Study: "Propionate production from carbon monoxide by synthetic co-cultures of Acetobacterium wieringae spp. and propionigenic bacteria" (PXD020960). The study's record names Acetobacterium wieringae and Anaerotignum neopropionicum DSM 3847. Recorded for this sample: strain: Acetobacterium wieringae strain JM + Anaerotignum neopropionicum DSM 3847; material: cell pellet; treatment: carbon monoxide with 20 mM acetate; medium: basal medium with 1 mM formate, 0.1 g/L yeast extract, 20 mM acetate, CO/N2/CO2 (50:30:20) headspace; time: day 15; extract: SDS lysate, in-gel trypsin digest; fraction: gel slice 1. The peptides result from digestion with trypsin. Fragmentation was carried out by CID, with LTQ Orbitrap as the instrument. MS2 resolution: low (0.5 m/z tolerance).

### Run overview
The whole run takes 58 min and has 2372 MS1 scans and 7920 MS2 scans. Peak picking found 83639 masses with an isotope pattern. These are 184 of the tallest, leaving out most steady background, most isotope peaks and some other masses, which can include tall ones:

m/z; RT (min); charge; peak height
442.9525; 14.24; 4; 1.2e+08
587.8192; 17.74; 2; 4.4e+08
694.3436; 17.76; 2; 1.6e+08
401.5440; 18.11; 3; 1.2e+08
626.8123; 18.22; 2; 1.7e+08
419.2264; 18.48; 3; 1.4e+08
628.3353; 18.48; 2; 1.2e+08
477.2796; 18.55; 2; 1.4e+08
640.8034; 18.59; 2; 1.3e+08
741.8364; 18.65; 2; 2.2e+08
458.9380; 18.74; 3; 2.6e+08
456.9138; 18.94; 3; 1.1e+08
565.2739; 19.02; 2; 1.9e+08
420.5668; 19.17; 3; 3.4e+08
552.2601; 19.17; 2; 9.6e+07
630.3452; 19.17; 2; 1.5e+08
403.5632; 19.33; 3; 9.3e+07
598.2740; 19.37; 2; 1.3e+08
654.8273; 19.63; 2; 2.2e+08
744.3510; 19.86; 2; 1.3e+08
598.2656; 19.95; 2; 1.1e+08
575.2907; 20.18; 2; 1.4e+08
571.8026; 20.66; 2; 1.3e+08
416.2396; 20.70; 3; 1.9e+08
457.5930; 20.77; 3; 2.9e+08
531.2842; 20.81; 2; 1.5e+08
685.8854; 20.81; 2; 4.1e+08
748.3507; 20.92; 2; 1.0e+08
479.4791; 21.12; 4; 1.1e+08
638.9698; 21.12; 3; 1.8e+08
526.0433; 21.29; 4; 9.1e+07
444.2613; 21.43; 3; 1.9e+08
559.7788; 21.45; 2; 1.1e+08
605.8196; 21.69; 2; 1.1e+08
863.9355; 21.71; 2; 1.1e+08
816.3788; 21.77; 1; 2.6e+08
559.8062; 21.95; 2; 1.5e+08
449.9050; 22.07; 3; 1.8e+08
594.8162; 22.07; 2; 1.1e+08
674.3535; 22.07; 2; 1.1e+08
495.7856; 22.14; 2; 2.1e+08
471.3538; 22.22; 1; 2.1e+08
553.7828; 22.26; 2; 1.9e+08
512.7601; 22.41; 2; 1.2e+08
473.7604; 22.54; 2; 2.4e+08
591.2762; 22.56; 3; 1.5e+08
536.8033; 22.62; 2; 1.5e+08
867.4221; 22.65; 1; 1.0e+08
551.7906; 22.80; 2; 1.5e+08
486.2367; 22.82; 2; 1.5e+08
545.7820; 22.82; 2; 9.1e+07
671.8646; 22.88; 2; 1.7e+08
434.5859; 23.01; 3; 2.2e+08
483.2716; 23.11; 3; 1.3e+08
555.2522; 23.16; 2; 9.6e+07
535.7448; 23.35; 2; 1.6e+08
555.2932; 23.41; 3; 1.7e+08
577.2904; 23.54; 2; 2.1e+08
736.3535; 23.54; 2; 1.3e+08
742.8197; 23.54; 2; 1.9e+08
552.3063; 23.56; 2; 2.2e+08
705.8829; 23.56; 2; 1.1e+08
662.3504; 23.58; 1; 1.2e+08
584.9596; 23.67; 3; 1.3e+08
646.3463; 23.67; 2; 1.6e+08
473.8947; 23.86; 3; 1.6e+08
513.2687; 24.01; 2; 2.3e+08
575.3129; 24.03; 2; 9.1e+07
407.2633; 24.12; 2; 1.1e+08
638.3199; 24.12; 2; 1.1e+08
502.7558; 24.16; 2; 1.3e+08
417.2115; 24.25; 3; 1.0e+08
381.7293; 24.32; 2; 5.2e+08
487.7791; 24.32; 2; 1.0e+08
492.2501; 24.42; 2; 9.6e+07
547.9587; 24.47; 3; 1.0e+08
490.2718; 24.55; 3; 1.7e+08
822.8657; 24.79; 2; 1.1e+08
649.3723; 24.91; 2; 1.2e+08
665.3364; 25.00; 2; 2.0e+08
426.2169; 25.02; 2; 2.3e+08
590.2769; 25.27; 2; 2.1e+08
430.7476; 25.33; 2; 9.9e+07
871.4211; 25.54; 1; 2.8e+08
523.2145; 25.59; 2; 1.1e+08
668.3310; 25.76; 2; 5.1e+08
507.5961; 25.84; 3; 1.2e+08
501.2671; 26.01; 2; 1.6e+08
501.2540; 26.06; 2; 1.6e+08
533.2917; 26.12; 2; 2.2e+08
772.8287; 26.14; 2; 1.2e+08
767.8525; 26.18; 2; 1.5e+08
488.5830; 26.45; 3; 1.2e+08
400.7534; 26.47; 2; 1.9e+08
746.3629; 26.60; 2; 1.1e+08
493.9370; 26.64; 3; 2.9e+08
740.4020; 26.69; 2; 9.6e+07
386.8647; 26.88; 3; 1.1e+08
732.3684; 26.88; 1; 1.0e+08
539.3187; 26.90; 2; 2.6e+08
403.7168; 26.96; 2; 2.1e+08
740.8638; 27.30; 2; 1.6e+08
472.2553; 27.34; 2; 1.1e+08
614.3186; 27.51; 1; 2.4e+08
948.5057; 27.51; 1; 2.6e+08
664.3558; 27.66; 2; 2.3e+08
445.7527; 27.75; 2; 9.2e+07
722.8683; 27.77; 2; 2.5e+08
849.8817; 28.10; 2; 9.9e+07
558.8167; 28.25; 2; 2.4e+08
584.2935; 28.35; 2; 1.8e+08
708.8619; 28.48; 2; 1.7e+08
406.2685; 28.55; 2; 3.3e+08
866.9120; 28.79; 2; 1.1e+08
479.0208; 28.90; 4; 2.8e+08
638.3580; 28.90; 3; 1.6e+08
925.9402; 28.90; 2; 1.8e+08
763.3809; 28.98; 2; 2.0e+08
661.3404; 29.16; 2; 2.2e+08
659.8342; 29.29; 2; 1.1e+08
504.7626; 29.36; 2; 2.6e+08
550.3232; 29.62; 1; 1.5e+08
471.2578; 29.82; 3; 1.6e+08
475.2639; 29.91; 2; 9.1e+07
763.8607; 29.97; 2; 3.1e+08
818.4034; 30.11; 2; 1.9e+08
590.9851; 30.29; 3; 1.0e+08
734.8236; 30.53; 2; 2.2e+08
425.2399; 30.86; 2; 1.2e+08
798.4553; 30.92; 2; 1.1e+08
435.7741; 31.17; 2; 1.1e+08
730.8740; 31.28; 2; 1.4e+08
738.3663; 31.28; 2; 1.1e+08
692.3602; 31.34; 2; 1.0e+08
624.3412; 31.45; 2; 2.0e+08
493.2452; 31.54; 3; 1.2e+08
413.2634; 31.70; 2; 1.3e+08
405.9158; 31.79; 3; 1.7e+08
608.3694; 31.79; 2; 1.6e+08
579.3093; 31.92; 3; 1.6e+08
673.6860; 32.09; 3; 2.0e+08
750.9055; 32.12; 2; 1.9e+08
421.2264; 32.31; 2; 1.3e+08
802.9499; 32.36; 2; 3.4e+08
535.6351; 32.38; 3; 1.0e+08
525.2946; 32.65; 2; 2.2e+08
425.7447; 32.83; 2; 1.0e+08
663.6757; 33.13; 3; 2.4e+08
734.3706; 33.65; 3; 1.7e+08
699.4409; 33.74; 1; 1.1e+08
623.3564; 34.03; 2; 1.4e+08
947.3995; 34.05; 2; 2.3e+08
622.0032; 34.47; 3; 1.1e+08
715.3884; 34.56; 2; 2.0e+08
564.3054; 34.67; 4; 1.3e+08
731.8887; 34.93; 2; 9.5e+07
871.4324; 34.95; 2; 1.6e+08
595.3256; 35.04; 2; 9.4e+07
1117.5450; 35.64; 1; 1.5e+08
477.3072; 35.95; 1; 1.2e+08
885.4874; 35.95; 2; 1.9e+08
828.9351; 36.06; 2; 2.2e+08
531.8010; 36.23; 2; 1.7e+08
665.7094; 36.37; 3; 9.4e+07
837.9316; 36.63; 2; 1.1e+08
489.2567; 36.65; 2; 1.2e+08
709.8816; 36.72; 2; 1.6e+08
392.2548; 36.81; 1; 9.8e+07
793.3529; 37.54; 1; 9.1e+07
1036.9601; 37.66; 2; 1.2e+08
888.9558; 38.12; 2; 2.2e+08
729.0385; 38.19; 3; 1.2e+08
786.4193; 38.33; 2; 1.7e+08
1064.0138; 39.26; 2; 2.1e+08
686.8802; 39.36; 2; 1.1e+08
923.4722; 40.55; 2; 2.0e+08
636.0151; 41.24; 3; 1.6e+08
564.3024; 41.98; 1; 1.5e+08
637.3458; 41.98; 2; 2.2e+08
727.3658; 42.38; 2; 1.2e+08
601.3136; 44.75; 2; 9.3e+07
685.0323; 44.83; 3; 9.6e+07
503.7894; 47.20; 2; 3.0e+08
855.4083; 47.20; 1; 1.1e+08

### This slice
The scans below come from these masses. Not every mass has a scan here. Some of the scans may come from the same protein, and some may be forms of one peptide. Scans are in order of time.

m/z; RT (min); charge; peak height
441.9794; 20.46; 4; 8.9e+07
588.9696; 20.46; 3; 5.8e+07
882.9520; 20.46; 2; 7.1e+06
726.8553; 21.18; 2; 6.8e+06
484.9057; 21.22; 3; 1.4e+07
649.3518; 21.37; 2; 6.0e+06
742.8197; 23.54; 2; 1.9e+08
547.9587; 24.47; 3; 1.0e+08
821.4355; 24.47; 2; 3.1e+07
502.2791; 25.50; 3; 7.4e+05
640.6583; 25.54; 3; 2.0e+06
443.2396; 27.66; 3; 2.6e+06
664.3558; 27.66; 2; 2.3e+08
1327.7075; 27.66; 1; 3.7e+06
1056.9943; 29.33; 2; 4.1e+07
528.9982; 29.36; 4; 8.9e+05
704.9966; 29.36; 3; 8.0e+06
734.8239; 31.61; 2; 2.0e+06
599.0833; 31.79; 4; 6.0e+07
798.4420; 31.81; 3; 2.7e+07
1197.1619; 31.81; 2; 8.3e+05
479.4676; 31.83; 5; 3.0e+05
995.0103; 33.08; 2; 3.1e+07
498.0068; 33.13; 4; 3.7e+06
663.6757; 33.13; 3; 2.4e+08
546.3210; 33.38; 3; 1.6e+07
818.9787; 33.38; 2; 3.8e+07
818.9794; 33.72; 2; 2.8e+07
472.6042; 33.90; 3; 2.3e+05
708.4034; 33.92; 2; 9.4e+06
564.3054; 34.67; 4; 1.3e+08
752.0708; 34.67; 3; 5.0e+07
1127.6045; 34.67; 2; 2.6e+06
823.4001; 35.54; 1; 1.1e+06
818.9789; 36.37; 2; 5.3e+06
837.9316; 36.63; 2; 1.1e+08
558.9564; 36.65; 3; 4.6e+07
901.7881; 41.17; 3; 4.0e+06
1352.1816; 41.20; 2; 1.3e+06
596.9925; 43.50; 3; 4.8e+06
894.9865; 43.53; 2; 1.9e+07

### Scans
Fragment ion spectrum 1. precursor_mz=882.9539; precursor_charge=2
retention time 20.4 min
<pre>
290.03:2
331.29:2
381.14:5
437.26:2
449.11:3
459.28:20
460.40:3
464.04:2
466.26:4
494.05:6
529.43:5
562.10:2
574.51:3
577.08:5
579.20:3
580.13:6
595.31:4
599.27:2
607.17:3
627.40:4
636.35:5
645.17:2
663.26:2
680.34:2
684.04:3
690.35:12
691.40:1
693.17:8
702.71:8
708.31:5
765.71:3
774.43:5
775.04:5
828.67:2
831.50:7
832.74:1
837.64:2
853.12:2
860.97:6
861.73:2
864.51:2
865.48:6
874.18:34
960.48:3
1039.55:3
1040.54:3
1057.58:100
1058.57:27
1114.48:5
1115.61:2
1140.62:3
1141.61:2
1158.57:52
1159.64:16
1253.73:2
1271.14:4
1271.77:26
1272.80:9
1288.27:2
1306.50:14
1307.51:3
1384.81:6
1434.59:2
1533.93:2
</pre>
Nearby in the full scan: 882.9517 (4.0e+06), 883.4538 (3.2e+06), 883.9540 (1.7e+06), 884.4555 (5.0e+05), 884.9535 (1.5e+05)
Ranked matches:
1. GC[Carbamidomethyl]YILTPEEKDKVGR (99%)
Source protein: Aldehyde-alcohol dehydrogenase (adhE, A0A136WFY6, Anaerotignum neopropionicum)
Peak annotations: 331.29 y3; 459.28 y4; 831.50 y7; 960.48 y8; 1057.58 y9; 529.43 y9^2; 1158.57 y10; 1271.77 y11; 636.35 y11^2; 1384.81 y12; 774.43 y13^2; 381.14 b3; 607.17 b5; 708.31 b6; 1306.50 b11; 1434.59 b12; 1533.93 b13; 1039.55 y9-H2O; 1040.54 y9-NH3; 1140.62 y10-H2O; 1253.73 y11-H2O; 627.40 y11-H2O^2; 690.35 b6-H2O; 466.26 a4; 680.34 a6; 874.18 parent-H2O^2; 460.40 y4 isotope; 691.40 b6-H2O isotope; 1058.57 y9 isotope; 1159.64 y10 isotope; 1272.80 y11 isotope; 1307.51 b11 isotope

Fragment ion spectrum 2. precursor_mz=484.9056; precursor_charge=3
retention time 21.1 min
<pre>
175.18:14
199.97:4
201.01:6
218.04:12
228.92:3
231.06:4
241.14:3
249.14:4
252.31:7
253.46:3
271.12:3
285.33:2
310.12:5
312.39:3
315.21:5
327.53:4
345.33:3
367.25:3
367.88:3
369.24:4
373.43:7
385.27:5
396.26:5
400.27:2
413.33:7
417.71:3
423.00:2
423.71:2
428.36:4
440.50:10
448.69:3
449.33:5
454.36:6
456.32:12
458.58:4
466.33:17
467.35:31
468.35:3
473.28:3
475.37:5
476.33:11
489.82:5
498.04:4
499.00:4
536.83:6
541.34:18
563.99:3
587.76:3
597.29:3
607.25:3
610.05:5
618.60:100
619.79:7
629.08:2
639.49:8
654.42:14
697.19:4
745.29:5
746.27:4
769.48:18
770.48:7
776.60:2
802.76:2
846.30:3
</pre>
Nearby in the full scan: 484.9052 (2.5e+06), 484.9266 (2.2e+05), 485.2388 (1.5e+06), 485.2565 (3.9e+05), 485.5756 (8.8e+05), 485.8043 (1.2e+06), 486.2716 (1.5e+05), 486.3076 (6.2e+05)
Relative to scan 1, this peptide measures about 312.20 Da lighter. Recurring here: that scan's b5. Moved by the same mass, divided by the ion's charge: scan 1's y9 to 745.29 (y6 here), y13^2 to 618.60 (y10^2 here).
Ranked matches:
1. GC[Carbamidomethyl]YILTPEEKDK (90%)
Source protein: Aldehyde-alcohol dehydrogenase (adhE, A0A136WFY6, Anaerotignum neopropionicum)
Peak annotations: 745.29 y6; 618.60 y10^2; 218.04 b2; 607.25 b5; 467.35 b8^2; 476.33 b4-H2O; 466.33 y11^3 or a4

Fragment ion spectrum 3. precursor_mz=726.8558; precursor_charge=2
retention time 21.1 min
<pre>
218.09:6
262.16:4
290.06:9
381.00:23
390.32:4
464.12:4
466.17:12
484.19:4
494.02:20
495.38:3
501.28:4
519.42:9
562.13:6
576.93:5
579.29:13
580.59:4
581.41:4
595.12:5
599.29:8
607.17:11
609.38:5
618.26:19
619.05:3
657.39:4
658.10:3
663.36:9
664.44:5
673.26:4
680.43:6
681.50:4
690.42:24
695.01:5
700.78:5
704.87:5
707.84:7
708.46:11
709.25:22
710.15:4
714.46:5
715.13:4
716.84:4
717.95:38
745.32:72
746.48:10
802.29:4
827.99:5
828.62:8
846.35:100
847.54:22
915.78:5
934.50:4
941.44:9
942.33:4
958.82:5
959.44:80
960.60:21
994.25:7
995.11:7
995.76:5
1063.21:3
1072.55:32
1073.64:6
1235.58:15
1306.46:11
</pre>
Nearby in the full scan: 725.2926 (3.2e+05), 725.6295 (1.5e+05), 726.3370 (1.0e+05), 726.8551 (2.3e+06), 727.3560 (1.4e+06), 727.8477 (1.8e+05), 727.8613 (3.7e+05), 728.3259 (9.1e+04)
Same neutral mass as scan 2, at another charge and at about the same time. The peaks in common include scan 2's b2, b5, y6 and y10^2.
Ranked matches:
1. GC[Carbamidomethyl]YILTPEEKDK (99%)
Source protein: Aldehyde-alcohol dehydrogenase (adhE, A0A136WFY6, Anaerotignum neopropionicum)
Peak annotations: 262.16 y2; 390.32 y3; 519.42 y4; 745.32 y6; 846.35 y7; 959.44 y8; 1072.55 y9; 1235.58 y10; 618.26 y10^2; 218.09 b2; 381.00 b3; 494.02 b4; 607.17 b5; 708.46 b6; 934.50 b8; 1306.46 b11; 501.28 y4-H2O; 941.44 y8-H2O; 690.42 b6-H2O; 466.17 a4; 579.29 a5; 717.95 parent-H2O^2; 746.48 y6 isotope; 847.54 y7 isotope; 960.60 y8 isotope; 1073.64 y9 isotope

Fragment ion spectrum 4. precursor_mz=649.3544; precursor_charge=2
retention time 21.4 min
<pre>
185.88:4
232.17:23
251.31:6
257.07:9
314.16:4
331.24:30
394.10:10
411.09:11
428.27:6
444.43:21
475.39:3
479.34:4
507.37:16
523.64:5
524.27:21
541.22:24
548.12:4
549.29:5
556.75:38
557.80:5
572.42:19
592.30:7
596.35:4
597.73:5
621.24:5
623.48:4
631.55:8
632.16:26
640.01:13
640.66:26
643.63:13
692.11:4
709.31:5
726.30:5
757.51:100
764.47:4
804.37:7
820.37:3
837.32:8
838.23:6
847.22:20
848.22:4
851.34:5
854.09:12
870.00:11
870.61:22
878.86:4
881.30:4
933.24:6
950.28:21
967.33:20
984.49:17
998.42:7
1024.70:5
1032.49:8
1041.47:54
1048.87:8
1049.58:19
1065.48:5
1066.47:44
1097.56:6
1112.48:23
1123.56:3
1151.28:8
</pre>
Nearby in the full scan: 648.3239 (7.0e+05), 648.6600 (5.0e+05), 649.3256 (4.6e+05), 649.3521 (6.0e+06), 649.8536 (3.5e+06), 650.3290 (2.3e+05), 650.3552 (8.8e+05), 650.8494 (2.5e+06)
Ranked matches:
1. NAAGNINAQIVGR (99%)
Source protein: Aldehyde-alcohol dehydrogenase (adhE, A0A136WFY6, Anaerotignum neopropionicum)
Peak annotations: 232.17 y2; 331.24 y3; 444.43 y4; 572.42 y5; 757.51 y7; 870.61 y8; 984.49 y9; 1041.47 y10; 1112.48 y11; 556.75 y11^2; 592.30 y12^2; 185.88 b2; 257.07 b3; 428.27 b5; 541.22 b6; 726.30 b8; 967.33 b10; 1066.47 b11; 1123.56 b12; 411.09 b5-NH3; 524.27 b6-NH3; 709.31 b8-NH3; 837.32 b9-NH3; 1049.58 b11-NH3; 640.66 parent-H2O^2

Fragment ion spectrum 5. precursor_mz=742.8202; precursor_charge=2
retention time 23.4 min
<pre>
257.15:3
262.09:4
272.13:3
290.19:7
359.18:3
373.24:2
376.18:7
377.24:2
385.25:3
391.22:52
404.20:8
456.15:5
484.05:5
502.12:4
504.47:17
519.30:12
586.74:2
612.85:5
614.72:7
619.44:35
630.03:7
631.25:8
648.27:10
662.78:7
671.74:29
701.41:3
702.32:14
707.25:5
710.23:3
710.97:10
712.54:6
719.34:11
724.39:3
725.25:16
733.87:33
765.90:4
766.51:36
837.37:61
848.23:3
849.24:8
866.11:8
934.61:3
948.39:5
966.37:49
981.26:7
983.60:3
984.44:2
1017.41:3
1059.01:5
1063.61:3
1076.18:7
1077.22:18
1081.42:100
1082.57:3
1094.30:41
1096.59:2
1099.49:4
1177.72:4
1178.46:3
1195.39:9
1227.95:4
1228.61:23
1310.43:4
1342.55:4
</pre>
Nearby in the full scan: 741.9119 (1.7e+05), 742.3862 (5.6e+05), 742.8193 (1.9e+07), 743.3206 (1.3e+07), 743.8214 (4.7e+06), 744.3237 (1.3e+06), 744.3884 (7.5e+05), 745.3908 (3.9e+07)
Ranked matches:
1. AANFDEAM[Oxidation]DITDR (99%)
Source protein: Aldehyde-alcohol dehydrogenase (adhE, A0A136WFY6, Anaerotignum neopropionicum)
Peak annotations: 290.19 y2; 391.22 y3; 504.47 y4; 619.44 y5; 766.51 y6; 837.37 y7; 966.37 y8; 1081.42 y9; 1228.61 y10; 1342.55 y11; 671.74 y11^2; 257.15 b3; 404.20 b4; 519.30 b5; 648.27 b6; 719.34 b7; 866.11 b8; 981.26 b9; 1094.30 b10; 1195.39 b11; 1310.43 b12; 272.13 y2-H2O; 373.24 y3-H2O; 948.39 y8-H2O; 502.12 b5-NH3; 631.25 b6-NH3; 701.41 b7-H2O; 702.32 b7-NH3; 848.23 b8-H2O; 849.24 b8-NH3; 1178.46 b11-NH3; 376.18 a4; 733.87 parent-H2O^2; 1082.57 y9 isotope

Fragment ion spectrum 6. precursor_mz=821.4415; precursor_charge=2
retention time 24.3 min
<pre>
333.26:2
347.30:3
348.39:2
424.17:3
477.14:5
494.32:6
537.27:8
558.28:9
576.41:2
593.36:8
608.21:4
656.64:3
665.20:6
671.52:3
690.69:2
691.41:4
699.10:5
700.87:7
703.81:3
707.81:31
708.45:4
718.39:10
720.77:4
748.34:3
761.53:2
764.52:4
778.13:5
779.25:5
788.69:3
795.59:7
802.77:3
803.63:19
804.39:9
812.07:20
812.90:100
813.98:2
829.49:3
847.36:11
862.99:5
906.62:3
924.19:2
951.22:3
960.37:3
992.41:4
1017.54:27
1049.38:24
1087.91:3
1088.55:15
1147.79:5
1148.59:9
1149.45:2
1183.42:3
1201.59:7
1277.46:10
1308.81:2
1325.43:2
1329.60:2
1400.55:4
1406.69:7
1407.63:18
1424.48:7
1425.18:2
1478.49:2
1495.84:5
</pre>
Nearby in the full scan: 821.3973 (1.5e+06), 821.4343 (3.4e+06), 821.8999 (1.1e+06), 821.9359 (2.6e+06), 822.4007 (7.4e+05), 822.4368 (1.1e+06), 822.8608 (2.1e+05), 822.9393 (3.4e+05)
Ranked matches:
1. QIAQLAGIEC[Carbamidomethyl]PKDAK (90%)
Source protein: Aldehyde-alcohol dehydrogenase (adhE, A0A136WFY6, Anaerotignum neopropionicum)
Peak annotations: 333.26 y3; 558.28 y5; 718.39 y6; 847.36 y7; 1017.54 y9; 1088.55 y10; 1201.59 y11; 1329.60 y12; 700.87 y13^2; 795.59 b8; 829.49 y7-H2O; 537.27 b5-NH3; 608.21 b6-NH3; 906.62 b9-H2O; 1406.69 b13-H2O; 1407.63 b13-NH3; 812.90 parent-H2O^2

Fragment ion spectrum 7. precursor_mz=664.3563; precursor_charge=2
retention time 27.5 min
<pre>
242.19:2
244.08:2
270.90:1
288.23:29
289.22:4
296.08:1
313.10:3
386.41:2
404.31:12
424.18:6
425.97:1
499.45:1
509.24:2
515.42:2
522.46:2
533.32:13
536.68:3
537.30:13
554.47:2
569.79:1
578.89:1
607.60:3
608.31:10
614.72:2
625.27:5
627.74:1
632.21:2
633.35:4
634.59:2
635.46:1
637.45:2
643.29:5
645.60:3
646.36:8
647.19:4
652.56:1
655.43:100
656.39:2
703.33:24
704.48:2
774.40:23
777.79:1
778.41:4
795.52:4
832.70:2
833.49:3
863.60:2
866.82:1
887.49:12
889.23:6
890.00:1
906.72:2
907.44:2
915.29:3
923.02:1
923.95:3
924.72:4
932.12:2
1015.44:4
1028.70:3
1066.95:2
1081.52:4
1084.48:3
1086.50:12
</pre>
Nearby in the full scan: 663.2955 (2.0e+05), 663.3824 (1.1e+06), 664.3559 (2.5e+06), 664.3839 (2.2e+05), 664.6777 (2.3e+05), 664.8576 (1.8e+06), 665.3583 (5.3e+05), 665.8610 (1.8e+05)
Relative to scan 6, this peptide measures about 314.17 Da lighter. The peaks in common include scan 6's b8. Shifted by that mass: that scan's y6 to 404.31 (y3 here), y7 to 533.32 (y4 here), y9 to 703.33 (y6 here), y10 to 774.40 (y7 here), y11 to 887.49 (y8 here).
Ranked matches:
1. QIAQLAGIEC[Carbamidomethyl]PK (99%)
Source protein: Aldehyde-alcohol dehydrogenase (adhE, A0A136WFY6, Anaerotignum neopropionicum)
Peak annotations: 404.31 y3; 533.32 y4; 646.36 y5; 703.33 y6; 774.40 y7; 887.49 y8; 1015.44 y9; 1086.50 y10; 242.19 b2; 313.10 b3; 554.47 b5; 625.27 b6; 795.52 b8; 924.72 b9; 1084.48 b10; 424.18 b4-NH3; 537.30 b5-NH3; 608.31 b6-NH3; 778.41 b8-NH3; 906.72 b9-H2O; 655.43 parent-H2O^2; 647.19 y5 isotope; 704.48 y6 isotope

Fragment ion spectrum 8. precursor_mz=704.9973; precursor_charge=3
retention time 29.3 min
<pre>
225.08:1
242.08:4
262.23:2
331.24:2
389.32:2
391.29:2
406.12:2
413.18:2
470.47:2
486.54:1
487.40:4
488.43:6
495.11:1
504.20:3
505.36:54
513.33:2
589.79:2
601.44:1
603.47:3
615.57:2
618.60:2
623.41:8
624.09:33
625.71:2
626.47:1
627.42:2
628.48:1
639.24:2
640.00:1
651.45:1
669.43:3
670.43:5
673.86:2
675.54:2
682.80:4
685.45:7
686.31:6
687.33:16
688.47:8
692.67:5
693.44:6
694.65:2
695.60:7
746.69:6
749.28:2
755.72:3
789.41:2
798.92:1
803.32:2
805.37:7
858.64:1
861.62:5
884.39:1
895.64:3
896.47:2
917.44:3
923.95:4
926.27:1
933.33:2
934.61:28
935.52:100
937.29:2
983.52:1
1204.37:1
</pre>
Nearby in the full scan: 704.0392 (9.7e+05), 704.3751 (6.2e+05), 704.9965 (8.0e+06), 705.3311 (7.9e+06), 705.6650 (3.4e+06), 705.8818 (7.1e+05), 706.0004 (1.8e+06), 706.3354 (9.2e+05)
Ranked matches:
1. TFDNGTIC[Carbamidomethyl]ASEQSVVIEDK (90%)
Source protein: Aldehyde-alcohol dehydrogenase (adhE, A0A136WFY6, Anaerotignum neopropionicum)
Peak annotations: 504.20 y4; 603.47 y5; 789.41 y7; 682.80 y12^2; 805.37 b15^2; 685.45 y6-NH3; 923.95 y17-H2O^2

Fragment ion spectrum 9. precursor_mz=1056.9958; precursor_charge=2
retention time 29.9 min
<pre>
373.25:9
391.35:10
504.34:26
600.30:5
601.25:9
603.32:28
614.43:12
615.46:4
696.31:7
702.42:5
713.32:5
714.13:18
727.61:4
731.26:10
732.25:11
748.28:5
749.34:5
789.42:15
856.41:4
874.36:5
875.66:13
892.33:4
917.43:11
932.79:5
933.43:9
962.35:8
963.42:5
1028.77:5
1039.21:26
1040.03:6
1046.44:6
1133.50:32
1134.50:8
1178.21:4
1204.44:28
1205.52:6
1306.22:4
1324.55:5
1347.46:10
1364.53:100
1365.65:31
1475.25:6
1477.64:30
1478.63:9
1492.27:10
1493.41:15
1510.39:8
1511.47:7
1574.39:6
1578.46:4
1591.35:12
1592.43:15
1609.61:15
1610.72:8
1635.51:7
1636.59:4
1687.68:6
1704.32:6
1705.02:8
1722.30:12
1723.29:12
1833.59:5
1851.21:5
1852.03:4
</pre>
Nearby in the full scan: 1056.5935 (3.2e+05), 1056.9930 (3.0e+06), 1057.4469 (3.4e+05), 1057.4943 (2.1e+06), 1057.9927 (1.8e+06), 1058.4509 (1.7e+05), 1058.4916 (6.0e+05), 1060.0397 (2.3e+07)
The same neutral mass as scan 8, at another charge. Shared peaks include that scan's y4, y5 and y7.
Ranked matches:
1. TFDNGTIC[Carbamidomethyl]ASEQSVVIEDK (99%)
Source protein: Aldehyde-alcohol dehydrogenase (adhE, A0A136WFY6, Anaerotignum neopropionicum)
Peak annotations: 504.34 y4; 603.32 y5; 702.42 y6; 789.42 y7; 917.43 y8; 1046.44 y9; 1133.50 y10; 1204.44 y11; 1364.53 y12; 1477.64 y13; 875.66 y16^2; 933.43 y17^2; 749.34 b7; 1324.55 b12; 1609.61 b15; 1347.46 y12-NH3; 731.26 b7-H2O; 732.25 b7-NH3; 892.33 b8-NH3; 962.35 b9-H2O; 1134.50 y10 isotope; 1205.52 y11 isotope; 1365.65 y12 isotope; 1478.63 y13 isotope; 1610.72 b15 isotope

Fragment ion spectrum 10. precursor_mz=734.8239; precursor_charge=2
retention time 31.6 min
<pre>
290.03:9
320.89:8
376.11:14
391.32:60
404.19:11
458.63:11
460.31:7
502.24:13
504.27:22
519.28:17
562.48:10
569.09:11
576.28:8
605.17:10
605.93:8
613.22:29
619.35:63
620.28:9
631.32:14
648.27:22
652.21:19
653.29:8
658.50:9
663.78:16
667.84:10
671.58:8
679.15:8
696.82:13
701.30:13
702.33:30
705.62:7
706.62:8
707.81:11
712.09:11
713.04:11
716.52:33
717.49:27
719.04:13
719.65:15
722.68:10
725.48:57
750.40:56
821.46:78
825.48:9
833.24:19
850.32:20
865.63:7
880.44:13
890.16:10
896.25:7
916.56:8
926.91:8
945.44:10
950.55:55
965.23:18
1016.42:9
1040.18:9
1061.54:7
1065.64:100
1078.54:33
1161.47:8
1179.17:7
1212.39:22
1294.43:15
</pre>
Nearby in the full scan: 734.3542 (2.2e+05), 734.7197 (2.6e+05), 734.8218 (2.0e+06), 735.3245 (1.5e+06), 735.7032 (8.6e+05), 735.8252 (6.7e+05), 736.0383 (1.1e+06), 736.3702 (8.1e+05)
Compared with scan 5, the neutral mass is about 15.99 Da lighter. The peaks in common include scan 5's b4, b5, b6, y2, y3, y4 and y5. Moved by the same mass: that scan's b8 to 850.32, b9 to 965.23, b10 to 1078.54, b12 to 1294.43, y6 to 750.40.
Ranked matches:
1. AANFDEAMDITDR (99%)
Source protein: Aldehyde-alcohol dehydrogenase (adhE, A0A136WFY6, Anaerotignum neopropionicum)
Peak annotations: 290.03 y2; 391.32 y3; 504.27 y4; 619.35 y5; 750.40 y6; 821.46 y7; 950.55 y8; 1065.64 y9; 1212.39 y10; 663.78 y11^2; 404.19 b4; 519.28 b5; 648.27 b6; 850.32 b8; 965.23 b9; 1078.54 b10; 1294.43 b12; 502.24 b5-NH3; 631.32 b6-NH3; 701.30 b7-H2O; 702.33 b7-NH3; 1061.54 b10-NH3; 1161.47 b11-H2O; 376.11 a4 or y6^2; 725.48 parent-H2O^2; 620.28 y5 isotope

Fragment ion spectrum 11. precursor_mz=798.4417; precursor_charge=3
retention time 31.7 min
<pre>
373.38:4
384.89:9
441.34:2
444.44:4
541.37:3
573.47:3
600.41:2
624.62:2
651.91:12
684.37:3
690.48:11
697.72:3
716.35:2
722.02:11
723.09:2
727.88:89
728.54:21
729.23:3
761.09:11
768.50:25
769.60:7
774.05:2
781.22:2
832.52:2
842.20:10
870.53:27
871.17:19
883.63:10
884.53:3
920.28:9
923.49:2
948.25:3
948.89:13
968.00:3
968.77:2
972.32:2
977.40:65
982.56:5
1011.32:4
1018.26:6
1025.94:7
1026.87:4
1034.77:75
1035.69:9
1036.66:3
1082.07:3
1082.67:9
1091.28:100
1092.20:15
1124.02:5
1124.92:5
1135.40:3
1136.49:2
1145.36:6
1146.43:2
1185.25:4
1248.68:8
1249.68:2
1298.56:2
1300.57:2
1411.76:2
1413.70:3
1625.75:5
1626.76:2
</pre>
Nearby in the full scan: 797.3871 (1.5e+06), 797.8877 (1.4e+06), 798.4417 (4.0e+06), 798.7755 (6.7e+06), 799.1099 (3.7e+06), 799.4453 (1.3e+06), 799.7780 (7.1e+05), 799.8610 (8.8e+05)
Ranked matches:
1. LVIDGGVGHTSVLYVDPVKAPEK (99%)
Source protein: Aldehyde-alcohol dehydrogenase (adhE, A0A136WFY6, Anaerotignum neopropionicum)
Peak annotations: 373.38 y3; 444.44 y4; 768.50 y7; 384.89 y7^2; 883.63 y8; 982.56 y9; 573.47 y10^2; 842.20 y15^2; 870.53 y16^2; 920.28 y17^2; 948.89 y18^2; 977.40 y19^2; 651.91 y19^3; 1034.77 y20^2; 690.48 y20^3; 1091.28 y21^2; 727.88 y21^3; 761.09 y22^3; 441.34 b4; 1248.68 b13; 1411.76 b14; 1625.75 b16; 1011.32 b20^2; 1124.02 b22^2; 769.60 y7 isotope; 884.53 y8 isotope; 1249.68 b13 isotope; 1626.76 b16 isotope

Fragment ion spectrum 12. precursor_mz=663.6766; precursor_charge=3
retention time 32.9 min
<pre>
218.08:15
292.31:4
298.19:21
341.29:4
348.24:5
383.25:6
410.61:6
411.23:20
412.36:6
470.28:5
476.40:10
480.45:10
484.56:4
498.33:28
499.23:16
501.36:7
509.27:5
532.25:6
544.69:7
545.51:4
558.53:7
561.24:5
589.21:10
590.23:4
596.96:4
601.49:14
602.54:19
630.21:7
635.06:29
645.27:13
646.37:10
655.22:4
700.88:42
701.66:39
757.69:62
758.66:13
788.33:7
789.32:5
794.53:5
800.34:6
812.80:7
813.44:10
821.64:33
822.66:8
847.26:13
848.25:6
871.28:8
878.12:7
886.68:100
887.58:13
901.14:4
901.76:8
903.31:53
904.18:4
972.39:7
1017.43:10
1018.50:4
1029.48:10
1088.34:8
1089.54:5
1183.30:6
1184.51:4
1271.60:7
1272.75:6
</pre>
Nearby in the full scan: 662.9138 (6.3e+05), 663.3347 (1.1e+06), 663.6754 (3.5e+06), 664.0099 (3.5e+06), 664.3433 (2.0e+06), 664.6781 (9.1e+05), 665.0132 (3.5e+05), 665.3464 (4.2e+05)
Relative to scan 6, this peptide measures about 347.14 Da heavier. The peaks in common include scan 6's y7, y9, y10 and y13^2.
Ranked matches:
1. SPYQIAQLAGIEC[Carbamidomethyl]PKDAK (99%)
Source protein: Aldehyde-alcohol dehydrogenase (adhE, A0A136WFY6, Anaerotignum neopropionicum)
Peak annotations: 218.08 y2; 847.26 y7; 1017.43 y9; 509.27 y9^2; 1088.34 y10; 544.69 y10^2; 601.49 y11^2; 700.88 y13^2; 757.69 y14^2; 821.64 y15^2; 903.31 y16^2; 602.54 y16^3; 348.24 b3; 589.21 b5; 788.33 b7; 972.39 b9; 1029.48 b10; 1271.60 b12; 886.68 b16^2; 561.24 a5; 590.23 b5 isotope; 848.25 y7 isotope; 1018.50 y9 isotope; 1089.54 y10 isotope; 1272.75 b12 isotope

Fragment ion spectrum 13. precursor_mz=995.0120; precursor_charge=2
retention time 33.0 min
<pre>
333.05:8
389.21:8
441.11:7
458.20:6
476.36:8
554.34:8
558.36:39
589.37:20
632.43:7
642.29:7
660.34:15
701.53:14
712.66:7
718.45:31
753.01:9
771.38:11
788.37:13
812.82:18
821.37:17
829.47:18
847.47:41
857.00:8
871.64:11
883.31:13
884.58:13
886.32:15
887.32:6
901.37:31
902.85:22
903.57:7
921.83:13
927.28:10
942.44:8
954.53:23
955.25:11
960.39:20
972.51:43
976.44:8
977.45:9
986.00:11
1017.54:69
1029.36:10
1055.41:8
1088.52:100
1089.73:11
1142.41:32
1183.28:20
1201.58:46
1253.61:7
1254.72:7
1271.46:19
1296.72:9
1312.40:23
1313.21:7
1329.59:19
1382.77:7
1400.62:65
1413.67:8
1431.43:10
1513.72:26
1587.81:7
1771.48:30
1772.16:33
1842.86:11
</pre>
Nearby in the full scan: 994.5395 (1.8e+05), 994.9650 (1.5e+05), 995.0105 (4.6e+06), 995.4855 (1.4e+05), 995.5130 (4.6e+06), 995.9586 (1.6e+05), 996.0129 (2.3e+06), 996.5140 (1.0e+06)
The same neutral mass as scan 12, in a different charge state and at about the same time. The peaks in common include that scan's b10, b12, b16^2, y7, y9, y10, y15^2 and y16^2.
Ranked matches:
1. SPYQIAQLAGIEC[Carbamidomethyl]PKDAK (99%)
Source protein: Aldehyde-alcohol dehydrogenase (adhE, A0A136WFY6, Anaerotignum neopropionicum)
Peak annotations: 333.05 y3; 558.36 y5; 718.45 y6; 847.47 y7; 960.39 y8; 1017.54 y9; 1088.52 y10; 1201.58 y11; 1329.59 y12; 1400.62 y13; 1513.72 y14; 821.37 y15^2; 902.85 y16^2; 476.36 b4; 589.37 b5; 660.34 b6; 788.37 b7; 901.37 b8; 972.51 b9; 1029.36 b10; 1142.41 b11; 1271.46 b12; 1431.43 b13; 886.32 b16^2; 1842.86 b17; 921.83 b17^2; 1382.77 y13-H2O; 458.20 b4-H2O; 642.29 b6-H2O; 771.38 b7-NH3; 883.31 b8-H2O; 884.58 b8-NH3; 954.53 b9-H2O; 1253.61 b12-H2O; 1413.67 b13-H2O; 632.43 a6; 986.00 parent-H2O^2

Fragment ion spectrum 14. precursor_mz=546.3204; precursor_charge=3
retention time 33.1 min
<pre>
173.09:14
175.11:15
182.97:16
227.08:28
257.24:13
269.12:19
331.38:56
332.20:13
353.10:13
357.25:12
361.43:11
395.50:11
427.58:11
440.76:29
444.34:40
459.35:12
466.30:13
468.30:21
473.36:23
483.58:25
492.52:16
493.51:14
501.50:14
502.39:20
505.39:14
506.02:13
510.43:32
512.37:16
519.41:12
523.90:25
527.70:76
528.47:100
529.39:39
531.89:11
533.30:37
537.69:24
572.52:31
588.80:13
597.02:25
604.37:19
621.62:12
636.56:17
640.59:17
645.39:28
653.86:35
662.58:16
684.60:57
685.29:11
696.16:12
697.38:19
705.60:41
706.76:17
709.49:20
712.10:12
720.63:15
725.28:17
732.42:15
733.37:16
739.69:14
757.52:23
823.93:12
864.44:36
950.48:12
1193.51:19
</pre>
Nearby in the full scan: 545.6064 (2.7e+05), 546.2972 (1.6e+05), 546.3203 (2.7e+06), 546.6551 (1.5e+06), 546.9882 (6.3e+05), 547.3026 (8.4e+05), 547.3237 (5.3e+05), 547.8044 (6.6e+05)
Compared with scan 4, the neutral mass is about 339.25 Da heavier. The peaks in common include that scan's y3, y4, y5 and y7.
Ranked matches:
1. IILNAAGNINAQIVGR (90%)
Source protein: Aldehyde-alcohol dehydrogenase (adhE, A0A136WFY6, Anaerotignum neopropionicum)
Peak annotations: 175.11 y1; 331.38 y3; 444.34 y4; 572.52 y5; 757.52 y7; 440.76 b9^2; 533.30 b11^2; 653.86 b13^2; 732.42 b15^2; 636.56 b7-NH3

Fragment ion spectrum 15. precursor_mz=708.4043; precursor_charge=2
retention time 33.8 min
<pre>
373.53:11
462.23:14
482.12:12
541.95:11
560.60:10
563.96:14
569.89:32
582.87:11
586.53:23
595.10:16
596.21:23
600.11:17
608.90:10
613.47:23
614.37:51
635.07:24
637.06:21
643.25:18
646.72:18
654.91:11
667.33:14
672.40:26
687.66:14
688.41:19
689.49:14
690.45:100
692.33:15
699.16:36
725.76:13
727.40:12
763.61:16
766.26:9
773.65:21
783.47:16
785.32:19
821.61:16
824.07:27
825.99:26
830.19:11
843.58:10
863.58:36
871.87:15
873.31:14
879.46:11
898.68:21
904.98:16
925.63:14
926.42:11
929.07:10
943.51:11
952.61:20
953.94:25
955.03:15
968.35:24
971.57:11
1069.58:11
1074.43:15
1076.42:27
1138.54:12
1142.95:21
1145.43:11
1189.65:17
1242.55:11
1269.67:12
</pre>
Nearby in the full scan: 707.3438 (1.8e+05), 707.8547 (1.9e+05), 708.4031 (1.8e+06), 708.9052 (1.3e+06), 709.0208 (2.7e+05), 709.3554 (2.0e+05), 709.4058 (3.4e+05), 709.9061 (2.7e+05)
Ranked matches:
1. ILIGEVTEVDVTK (95%)
Source protein: Aldehyde-alcohol dehydrogenase (adhE, A0A136WFY6, Anaerotignum neopropionicum)
Peak annotations: 462.23 y4; 690.45 y6; 1076.42 y10; 1189.65 y11; 1069.58 b10; 1269.67 b12; 672.40 y6-H2O; 699.16 parent-H2O^2

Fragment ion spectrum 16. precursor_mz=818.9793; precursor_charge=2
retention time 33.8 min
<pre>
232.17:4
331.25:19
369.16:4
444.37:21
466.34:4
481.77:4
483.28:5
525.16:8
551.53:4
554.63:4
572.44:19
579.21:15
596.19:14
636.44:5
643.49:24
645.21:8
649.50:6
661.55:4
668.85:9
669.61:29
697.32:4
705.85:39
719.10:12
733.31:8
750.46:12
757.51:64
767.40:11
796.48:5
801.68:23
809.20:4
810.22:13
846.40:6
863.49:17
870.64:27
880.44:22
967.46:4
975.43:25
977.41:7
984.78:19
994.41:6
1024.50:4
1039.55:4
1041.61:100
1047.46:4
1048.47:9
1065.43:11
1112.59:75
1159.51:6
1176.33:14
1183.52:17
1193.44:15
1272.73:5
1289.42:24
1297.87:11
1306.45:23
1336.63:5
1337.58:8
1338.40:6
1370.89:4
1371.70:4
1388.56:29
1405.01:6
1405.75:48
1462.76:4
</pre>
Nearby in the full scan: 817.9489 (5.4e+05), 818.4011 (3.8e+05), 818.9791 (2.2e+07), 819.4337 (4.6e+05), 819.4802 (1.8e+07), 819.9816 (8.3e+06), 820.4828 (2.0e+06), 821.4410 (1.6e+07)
The same neutral mass as scan 14, at another charge. The peaks in common include scan 14's y3, y4, y5 and y7.
Ranked matches:
1. IILNAAGNINAQIVGR (99%)
Source protein: Aldehyde-alcohol dehydrogenase (adhE, A0A136WFY6, Anaerotignum neopropionicum)
Peak annotations: 232.17 y2; 331.25 y3; 444.37 y4; 572.44 y5; 643.49 y6; 757.51 y7; 870.64 y8; 984.78 y9; 1041.61 y10; 1112.59 y11; 1183.52 y12; 1297.87 y13; 649.50 y13^2; 705.85 y14^2; 596.19 b6; 767.40 b8; 880.44 b9; 994.41 b10; 1065.43 b11; 1193.44 b12; 1405.75 b14; 1462.76 b15; 967.46 y9-NH3; 1024.50 y10-NH3; 579.21 b6-NH3; 636.44 b7-NH3; 750.46 b8-NH3; 863.49 b9-NH3; 1048.47 b11-NH3; 810.22 parent-H2O^2

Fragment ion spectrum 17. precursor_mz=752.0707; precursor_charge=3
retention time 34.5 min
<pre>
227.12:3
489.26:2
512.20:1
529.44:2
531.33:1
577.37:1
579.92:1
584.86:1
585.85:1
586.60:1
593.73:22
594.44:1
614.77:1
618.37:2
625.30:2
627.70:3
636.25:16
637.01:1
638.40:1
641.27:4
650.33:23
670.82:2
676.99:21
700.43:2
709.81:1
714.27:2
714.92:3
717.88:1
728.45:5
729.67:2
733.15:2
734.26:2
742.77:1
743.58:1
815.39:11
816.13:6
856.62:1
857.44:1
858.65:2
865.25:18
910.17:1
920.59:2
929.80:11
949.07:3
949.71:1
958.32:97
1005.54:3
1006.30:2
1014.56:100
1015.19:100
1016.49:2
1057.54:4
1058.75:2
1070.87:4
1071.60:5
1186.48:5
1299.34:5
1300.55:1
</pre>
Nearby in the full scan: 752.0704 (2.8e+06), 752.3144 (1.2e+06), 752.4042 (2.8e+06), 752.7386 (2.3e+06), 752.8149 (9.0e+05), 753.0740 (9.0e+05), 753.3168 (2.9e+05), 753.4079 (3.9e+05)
Ranked matches:
1. ILIGEVTEVDVTKEPFAHEK (99%)
Source protein: Aldehyde-alcohol dehydrogenase (adhE, A0A136WFY6, Anaerotignum neopropionicum)
Peak annotations: 728.45 y6; 593.73 y10^2; 700.43 y12^2; 815.39 y14^2; 865.25 y15^2; 929.80 y16^2; 958.32 y17^2; 1014.56 y18^2; 676.99 y18^3; 227.12 b2; 625.30 b6; 949.07 y17-H2O^2; 1005.54 y18-H2O^2

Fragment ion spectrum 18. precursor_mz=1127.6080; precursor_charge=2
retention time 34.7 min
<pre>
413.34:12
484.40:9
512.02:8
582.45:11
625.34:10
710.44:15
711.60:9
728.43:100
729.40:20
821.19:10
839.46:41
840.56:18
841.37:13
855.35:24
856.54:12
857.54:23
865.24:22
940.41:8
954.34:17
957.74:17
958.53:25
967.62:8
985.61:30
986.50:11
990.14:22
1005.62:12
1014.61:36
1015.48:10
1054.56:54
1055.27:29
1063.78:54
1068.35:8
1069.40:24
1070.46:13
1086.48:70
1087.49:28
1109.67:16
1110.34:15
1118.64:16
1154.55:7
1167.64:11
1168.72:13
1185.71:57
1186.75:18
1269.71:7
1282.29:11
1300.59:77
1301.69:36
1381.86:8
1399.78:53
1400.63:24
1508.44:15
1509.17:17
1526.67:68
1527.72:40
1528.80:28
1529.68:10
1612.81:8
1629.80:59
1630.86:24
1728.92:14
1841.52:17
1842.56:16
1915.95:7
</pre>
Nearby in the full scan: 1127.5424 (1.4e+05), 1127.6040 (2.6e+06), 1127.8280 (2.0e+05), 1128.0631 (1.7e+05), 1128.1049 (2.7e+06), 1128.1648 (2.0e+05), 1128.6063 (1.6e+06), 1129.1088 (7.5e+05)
The same neutral mass as scan 17, in a different charge state and at about the same time. Shared peaks include that scan's b6, y6, y15^2 and y18^2.
Ranked matches:
1. ILIGEVTEVDVTKEPFAHEK (99%)
Source protein: Aldehyde-alcohol dehydrogenase (adhE, A0A136WFY6, Anaerotignum neopropionicum)
Peak annotations: 413.34 y3; 484.40 y4; 728.43 y6; 857.54 y7; 985.61 y8; 1086.48 y9; 1185.71 y10; 1300.59 y11; 1399.78 y12; 1629.80 y14; 1728.92 y15; 865.24 y15^2; 1014.61 y18^2; 625.34 b6; 855.35 b8; 954.34 b9; 1168.72 b11; 1269.71 b12; 1526.67 b14; 990.14 b18^2; 1054.56 b19^2; 710.44 y6-H2O; 839.46 y7-H2O; 967.62 y8-H2O; 1068.35 y9-H2O; 1167.64 y10-H2O; 1381.86 y12-H2O; 1612.81 y14-NH3; 1005.62 y18-H2O^2; 1069.40 b10 or y9-NH3; 1118.64 parent-H2O^2; 711.60 y6-H2O isotope; 729.40 y6 isotope; 840.56 y7-H2O isotope; 856.54 b8 isotope; 986.50 y8 isotope; 1087.49 y9 isotope; 1186.75 y10 isotope; 1301.69 y11 isotope; 1400.63 y12 isotope; 1527.72 b14 isotope; 1630.86 y14 isotope

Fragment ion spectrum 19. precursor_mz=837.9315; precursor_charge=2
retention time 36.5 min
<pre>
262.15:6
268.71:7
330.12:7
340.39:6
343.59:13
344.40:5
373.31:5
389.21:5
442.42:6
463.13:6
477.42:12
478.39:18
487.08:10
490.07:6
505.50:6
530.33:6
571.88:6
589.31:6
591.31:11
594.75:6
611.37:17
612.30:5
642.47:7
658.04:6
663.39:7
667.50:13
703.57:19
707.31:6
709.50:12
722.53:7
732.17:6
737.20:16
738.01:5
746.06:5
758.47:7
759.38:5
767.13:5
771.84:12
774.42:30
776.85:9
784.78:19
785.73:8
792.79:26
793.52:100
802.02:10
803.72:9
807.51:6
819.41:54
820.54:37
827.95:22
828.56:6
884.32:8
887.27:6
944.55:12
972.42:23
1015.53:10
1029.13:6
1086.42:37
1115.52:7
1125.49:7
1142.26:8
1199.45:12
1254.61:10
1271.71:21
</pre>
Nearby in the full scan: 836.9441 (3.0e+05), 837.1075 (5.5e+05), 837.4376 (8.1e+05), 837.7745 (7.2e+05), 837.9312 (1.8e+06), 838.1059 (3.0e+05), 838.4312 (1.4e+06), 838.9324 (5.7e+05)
Relative to scan 12, the neutral mass is about 314.16 Da lighter. The peaks in common include scan 12's b5, b9 and b12. Shifted by that mass, divided by the ion's charge: that scan's y9 to 703.57 (y6 here), y10 to 774.42 (y7 here), y16^2 to 746.06 (y13^2 here).
Ranked matches:
1. SPYQIAQLAGIEC[Carbamidomethyl]PK (99%)
Source protein: Aldehyde-alcohol dehydrogenase (adhE, A0A136WFY6, Anaerotignum neopropionicum)
Peak annotations: 703.57 y6; 774.42 y7; 1015.53 y9; 1086.42 y10; 1199.45 y11; 746.06 y13^2; 589.31 b5; 972.42 b9; 1271.71 b12; 591.31 y11-H2O^2; 330.12 b3-H2O; 642.47 b6-H2O; 884.32 b8-NH3; 1125.49 b11-NH3; 1254.61 b12-NH3; 944.55 a9

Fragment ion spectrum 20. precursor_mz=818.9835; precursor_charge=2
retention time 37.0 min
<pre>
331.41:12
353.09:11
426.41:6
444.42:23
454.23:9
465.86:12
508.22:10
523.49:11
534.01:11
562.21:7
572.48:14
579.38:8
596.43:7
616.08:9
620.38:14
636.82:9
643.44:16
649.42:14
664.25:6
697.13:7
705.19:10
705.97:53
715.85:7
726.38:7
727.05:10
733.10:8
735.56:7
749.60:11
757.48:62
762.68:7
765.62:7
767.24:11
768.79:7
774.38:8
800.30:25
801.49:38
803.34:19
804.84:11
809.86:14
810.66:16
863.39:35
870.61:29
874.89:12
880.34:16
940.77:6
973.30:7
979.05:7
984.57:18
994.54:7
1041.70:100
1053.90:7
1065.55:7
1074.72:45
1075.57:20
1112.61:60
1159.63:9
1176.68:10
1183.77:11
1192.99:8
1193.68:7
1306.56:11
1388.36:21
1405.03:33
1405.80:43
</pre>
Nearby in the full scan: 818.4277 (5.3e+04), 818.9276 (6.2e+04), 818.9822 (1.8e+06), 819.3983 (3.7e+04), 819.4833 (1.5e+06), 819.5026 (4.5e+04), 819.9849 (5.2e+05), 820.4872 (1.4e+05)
Same precursor as scan 16, but 3 min later. The peaks in common include that scan's y7, y8, y9, y10, y11, y12, y13^2 and y14^2.
Ranked matches:
1. IILNAAGNINAQIVGR (99%)
Source protein: Aldehyde-alcohol dehydrogenase (adhE, A0A136WFY6, Anaerotignum neopropionicum)
Peak annotations: 331.41 y3; 444.42 y4; 572.48 y5; 643.44 y6; 757.48 y7; 870.61 y8; 984.57 y9; 1041.70 y10; 1112.61 y11; 1183.77 y12; 649.42 y13^2; 705.97 y14^2; 762.68 y15^2; 454.23 b4; 596.43 b6; 880.34 b9; 994.54 b10; 1065.55 b11; 1193.68 b12; 1306.56 b13; 1405.80 b14; 508.22 b5-NH3; 579.38 b6-NH3; 749.60 b8-H2O; 1176.68 b12-NH3; 809.86 parent-H2O^2

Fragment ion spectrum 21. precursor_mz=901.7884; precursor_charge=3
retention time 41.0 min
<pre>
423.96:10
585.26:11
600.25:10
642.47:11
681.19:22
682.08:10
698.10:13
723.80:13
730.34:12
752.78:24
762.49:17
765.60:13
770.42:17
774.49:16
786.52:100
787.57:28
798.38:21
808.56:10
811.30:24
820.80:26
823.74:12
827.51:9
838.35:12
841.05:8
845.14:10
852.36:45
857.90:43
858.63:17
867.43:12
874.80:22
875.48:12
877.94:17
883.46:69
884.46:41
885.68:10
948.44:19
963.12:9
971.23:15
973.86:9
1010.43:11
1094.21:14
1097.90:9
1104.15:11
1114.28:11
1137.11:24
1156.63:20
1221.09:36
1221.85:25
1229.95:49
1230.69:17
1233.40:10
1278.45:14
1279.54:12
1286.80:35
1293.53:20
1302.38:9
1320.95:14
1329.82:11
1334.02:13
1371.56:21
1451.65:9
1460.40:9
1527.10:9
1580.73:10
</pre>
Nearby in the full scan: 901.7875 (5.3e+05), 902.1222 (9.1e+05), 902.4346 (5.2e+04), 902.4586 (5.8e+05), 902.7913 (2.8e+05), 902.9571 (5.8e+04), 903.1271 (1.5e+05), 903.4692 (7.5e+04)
Ranked matches:
1. SAYSSGKPAVGVGNGNTPALIDESADIL (90%)
Source protein: Aldehyde-alcohol dehydrogenase (adhE, A0A136WFY6, Anaerotignum neopropionicum)
Peak annotations: 762.49 y7; 875.48 y8; 1156.63 y11; 1371.56 y13; 681.19 b7; 948.44 b10; 723.80 b16^2; 774.49 b17^2; 858.63 b19^2; 1137.11 b24^2; 1229.95 b26^2; 1286.80 b27^2; 1221.09 b26-H2O^2; 682.08 b7 isotope

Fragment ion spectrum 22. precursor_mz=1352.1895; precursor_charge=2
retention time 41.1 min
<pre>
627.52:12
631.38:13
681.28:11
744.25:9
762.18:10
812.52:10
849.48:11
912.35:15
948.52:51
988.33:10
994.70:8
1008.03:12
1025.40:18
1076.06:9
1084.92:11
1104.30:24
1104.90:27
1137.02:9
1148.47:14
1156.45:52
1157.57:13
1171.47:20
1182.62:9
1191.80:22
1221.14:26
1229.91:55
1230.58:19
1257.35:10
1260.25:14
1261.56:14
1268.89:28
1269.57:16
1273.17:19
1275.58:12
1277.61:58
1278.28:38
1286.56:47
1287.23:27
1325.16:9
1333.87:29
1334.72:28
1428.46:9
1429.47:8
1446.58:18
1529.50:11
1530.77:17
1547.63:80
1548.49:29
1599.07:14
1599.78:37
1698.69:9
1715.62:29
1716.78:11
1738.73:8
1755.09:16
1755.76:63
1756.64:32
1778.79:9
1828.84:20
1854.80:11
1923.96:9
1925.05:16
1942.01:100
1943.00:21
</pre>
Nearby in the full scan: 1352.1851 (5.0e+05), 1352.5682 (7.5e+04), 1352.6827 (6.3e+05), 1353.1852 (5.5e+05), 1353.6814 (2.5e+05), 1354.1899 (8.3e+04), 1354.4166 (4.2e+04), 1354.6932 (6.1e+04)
The same neutral mass as scan 21, at another charge and at about the same time. The peaks in common include that scan's b7, b10, b26^2, b27^2, y7 and y11.
Ranked matches:
1. SAYSSGKPAVGVGNGNTPALIDESADIL (90%)
Source protein: Aldehyde-alcohol dehydrogenase (adhE, A0A136WFY6, Anaerotignum neopropionicum)
Peak annotations: 762.18 y7; 1156.45 y11; 1599.78 y16; 1755.76 y18; 1854.80 y19; 1076.06 y22^2; 1191.80 y25^2; 1273.17 y26^2; 681.28 b7; 849.48 b9; 948.52 b10; 1275.58 b14; 1446.58 b16; 1547.63 b17; 1715.62 b19; 1828.84 b20; 1942.01 b21; 1229.91 b26^2; 1286.56 b27^2; 744.25 y7-H2O; 1738.73 y18-NH3; 1529.50 b17-H2O; 1530.77 b17-NH3; 1923.96 b21-H2O; 988.33 y9 or b11-NH3; 1257.35 y12 or b14-H2O; 1428.46 y14 or b16-H2O; 1698.69 y17 or b19-NH3; 1157.57 y11 isotope; 1548.49 b17 isotope; 1716.78 b19 isotope; 1756.64 y18 isotope; 1943.00 b21 isotope

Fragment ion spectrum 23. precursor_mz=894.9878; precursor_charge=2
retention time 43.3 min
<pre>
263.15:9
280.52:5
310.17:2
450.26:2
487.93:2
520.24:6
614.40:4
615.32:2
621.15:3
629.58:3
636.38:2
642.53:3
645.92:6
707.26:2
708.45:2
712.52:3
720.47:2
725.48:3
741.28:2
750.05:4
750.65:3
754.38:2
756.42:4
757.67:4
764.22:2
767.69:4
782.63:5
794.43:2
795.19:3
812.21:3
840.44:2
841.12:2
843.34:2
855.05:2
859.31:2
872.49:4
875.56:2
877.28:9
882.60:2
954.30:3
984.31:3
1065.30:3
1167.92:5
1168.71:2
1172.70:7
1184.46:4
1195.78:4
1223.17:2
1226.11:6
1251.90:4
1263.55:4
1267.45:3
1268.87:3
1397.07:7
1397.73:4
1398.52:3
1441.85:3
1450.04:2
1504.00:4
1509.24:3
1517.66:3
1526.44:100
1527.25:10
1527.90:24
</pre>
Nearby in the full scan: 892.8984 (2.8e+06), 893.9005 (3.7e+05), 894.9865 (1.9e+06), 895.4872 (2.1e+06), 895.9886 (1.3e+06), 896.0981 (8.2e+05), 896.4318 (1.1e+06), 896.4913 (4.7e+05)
Against scan 18, the neutral mass is about 465.24 Da lighter. Recurring here: scan 18's b14. Shifted by that mass: that scan's y6 to 263.15 (y2 here), y8 to 520.24 (y4 here), y9 to 621.15 (y5 here), y10 to 720.47 (y6 here), y15 to 1263.55 (y11 here).
Ranked matches:
1. ILIGEVTEVDVTKEPF (99%)
Source protein: Aldehyde-alcohol dehydrogenase (adhE, A0A136WFY6, Anaerotignum neopropionicum)
Peak annotations: 263.15 y2; 520.24 y4; 621.15 y5; 720.47 y6; 1263.55 y11; 725.48 y13^2; 1397.73 b13; 1526.44 b14; 708.45 b7-H2O; 1527.25 b14 isotope

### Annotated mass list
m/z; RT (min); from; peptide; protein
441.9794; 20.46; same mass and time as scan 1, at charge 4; GC[Carbamidomethyl]YILTPEEKDKVGR; adhE
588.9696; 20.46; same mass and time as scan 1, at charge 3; GC[Carbamidomethyl]YILTPEEKDKVGR; adhE
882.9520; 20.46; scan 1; GC[Carbamidomethyl]YILTPEEKDKVGR; adhE
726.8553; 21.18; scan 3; GC[Carbamidomethyl]YILTPEEKDK; adhE
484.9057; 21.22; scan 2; GC[Carbamidomethyl]YILTPEEKDK; adhE
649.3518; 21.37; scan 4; NAAGNINAQIVGR; adhE
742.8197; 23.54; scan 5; AANFDEAM[Oxidation]DITDR; adhE
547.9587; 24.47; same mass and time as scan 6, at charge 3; QIAQLAGIEC[Carbamidomethyl]PKDAK; adhE
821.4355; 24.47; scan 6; QIAQLAGIEC[Carbamidomethyl]PKDAK; adhE
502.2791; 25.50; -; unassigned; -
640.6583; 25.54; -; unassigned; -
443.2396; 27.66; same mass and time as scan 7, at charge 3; QIAQLAGIEC[Carbamidomethyl]PK; adhE
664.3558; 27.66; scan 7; QIAQLAGIEC[Carbamidomethyl]PK; adhE
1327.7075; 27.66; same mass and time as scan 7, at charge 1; QIAQLAGIEC[Carbamidomethyl]PK; adhE
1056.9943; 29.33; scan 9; TFDNGTIC[Carbamidomethyl]ASEQSVVIEDK; adhE
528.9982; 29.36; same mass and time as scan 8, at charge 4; TFDNGTIC[Carbamidomethyl]ASEQSVVIEDK; adhE
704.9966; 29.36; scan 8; TFDNGTIC[Carbamidomethyl]ASEQSVVIEDK; adhE
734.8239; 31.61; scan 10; AANFDEAMDITDR; adhE
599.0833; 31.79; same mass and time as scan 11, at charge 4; LVIDGGVGHTSVLYVDPVKAPEK; adhE
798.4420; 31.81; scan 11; LVIDGGVGHTSVLYVDPVKAPEK; adhE
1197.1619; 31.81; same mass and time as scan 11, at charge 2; LVIDGGVGHTSVLYVDPVKAPEK; adhE
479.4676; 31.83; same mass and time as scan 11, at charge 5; LVIDGGVGHTSVLYVDPVKAPEK; adhE
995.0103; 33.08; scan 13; SPYQIAQLAGIEC[Carbamidomethyl]PKDAK; adhE
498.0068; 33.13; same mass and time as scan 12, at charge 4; SPYQIAQLAGIEC[Carbamidomethyl]PKDAK; adhE
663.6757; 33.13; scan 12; SPYQIAQLAGIEC[Carbamidomethyl]PKDAK; adhE
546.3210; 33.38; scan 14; IILNAAGNINAQIVGR; adhE
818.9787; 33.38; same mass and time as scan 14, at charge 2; IILNAAGNINAQIVGR; adhE
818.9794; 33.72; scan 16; IILNAAGNINAQIVGR; adhE
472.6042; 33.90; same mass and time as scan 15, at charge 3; ILIGEVTEVDVTK; adhE
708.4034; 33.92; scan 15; ILIGEVTEVDVTK; adhE
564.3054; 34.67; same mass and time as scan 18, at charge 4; ILIGEVTEVDVTKEPFAHEK; adhE
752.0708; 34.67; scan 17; ILIGEVTEVDVTKEPFAHEK; adhE
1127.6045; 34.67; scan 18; ILIGEVTEVDVTKEPFAHEK; adhE
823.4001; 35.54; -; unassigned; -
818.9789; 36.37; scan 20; IILNAAGNINAQIVGR; adhE
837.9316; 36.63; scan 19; SPYQIAQLAGIEC[Carbamidomethyl]PK; adhE
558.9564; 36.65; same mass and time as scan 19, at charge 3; SPYQIAQLAGIEC[Carbamidomethyl]PK; adhE
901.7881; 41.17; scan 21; SAYSSGKPAVGVGNGNTPALIDESADIL; adhE
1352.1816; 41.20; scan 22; SAYSSGKPAVGVGNGNTPALIDESADIL; adhE
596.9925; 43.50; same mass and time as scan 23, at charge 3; ILIGEVTEVDVTKEPF; adhE
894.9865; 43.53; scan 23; ILIGEVTEVDVTKEPF; adhE

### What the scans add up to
- Scans 1, 2, 3, 4, 5, 6, 7, 8, 9, 10, 11, 12, 13, 14, 15, 16, 17, 18, 19, 20, 21, 22 and 23: 15 peptides of Aldehyde-alcohol dehydrogenase (adhE, A0A136WFY6, Anaerotignum neopropionicum). These scans cover residues 215-242, 253-271, 284-352 and 362-397 of its 880 residues.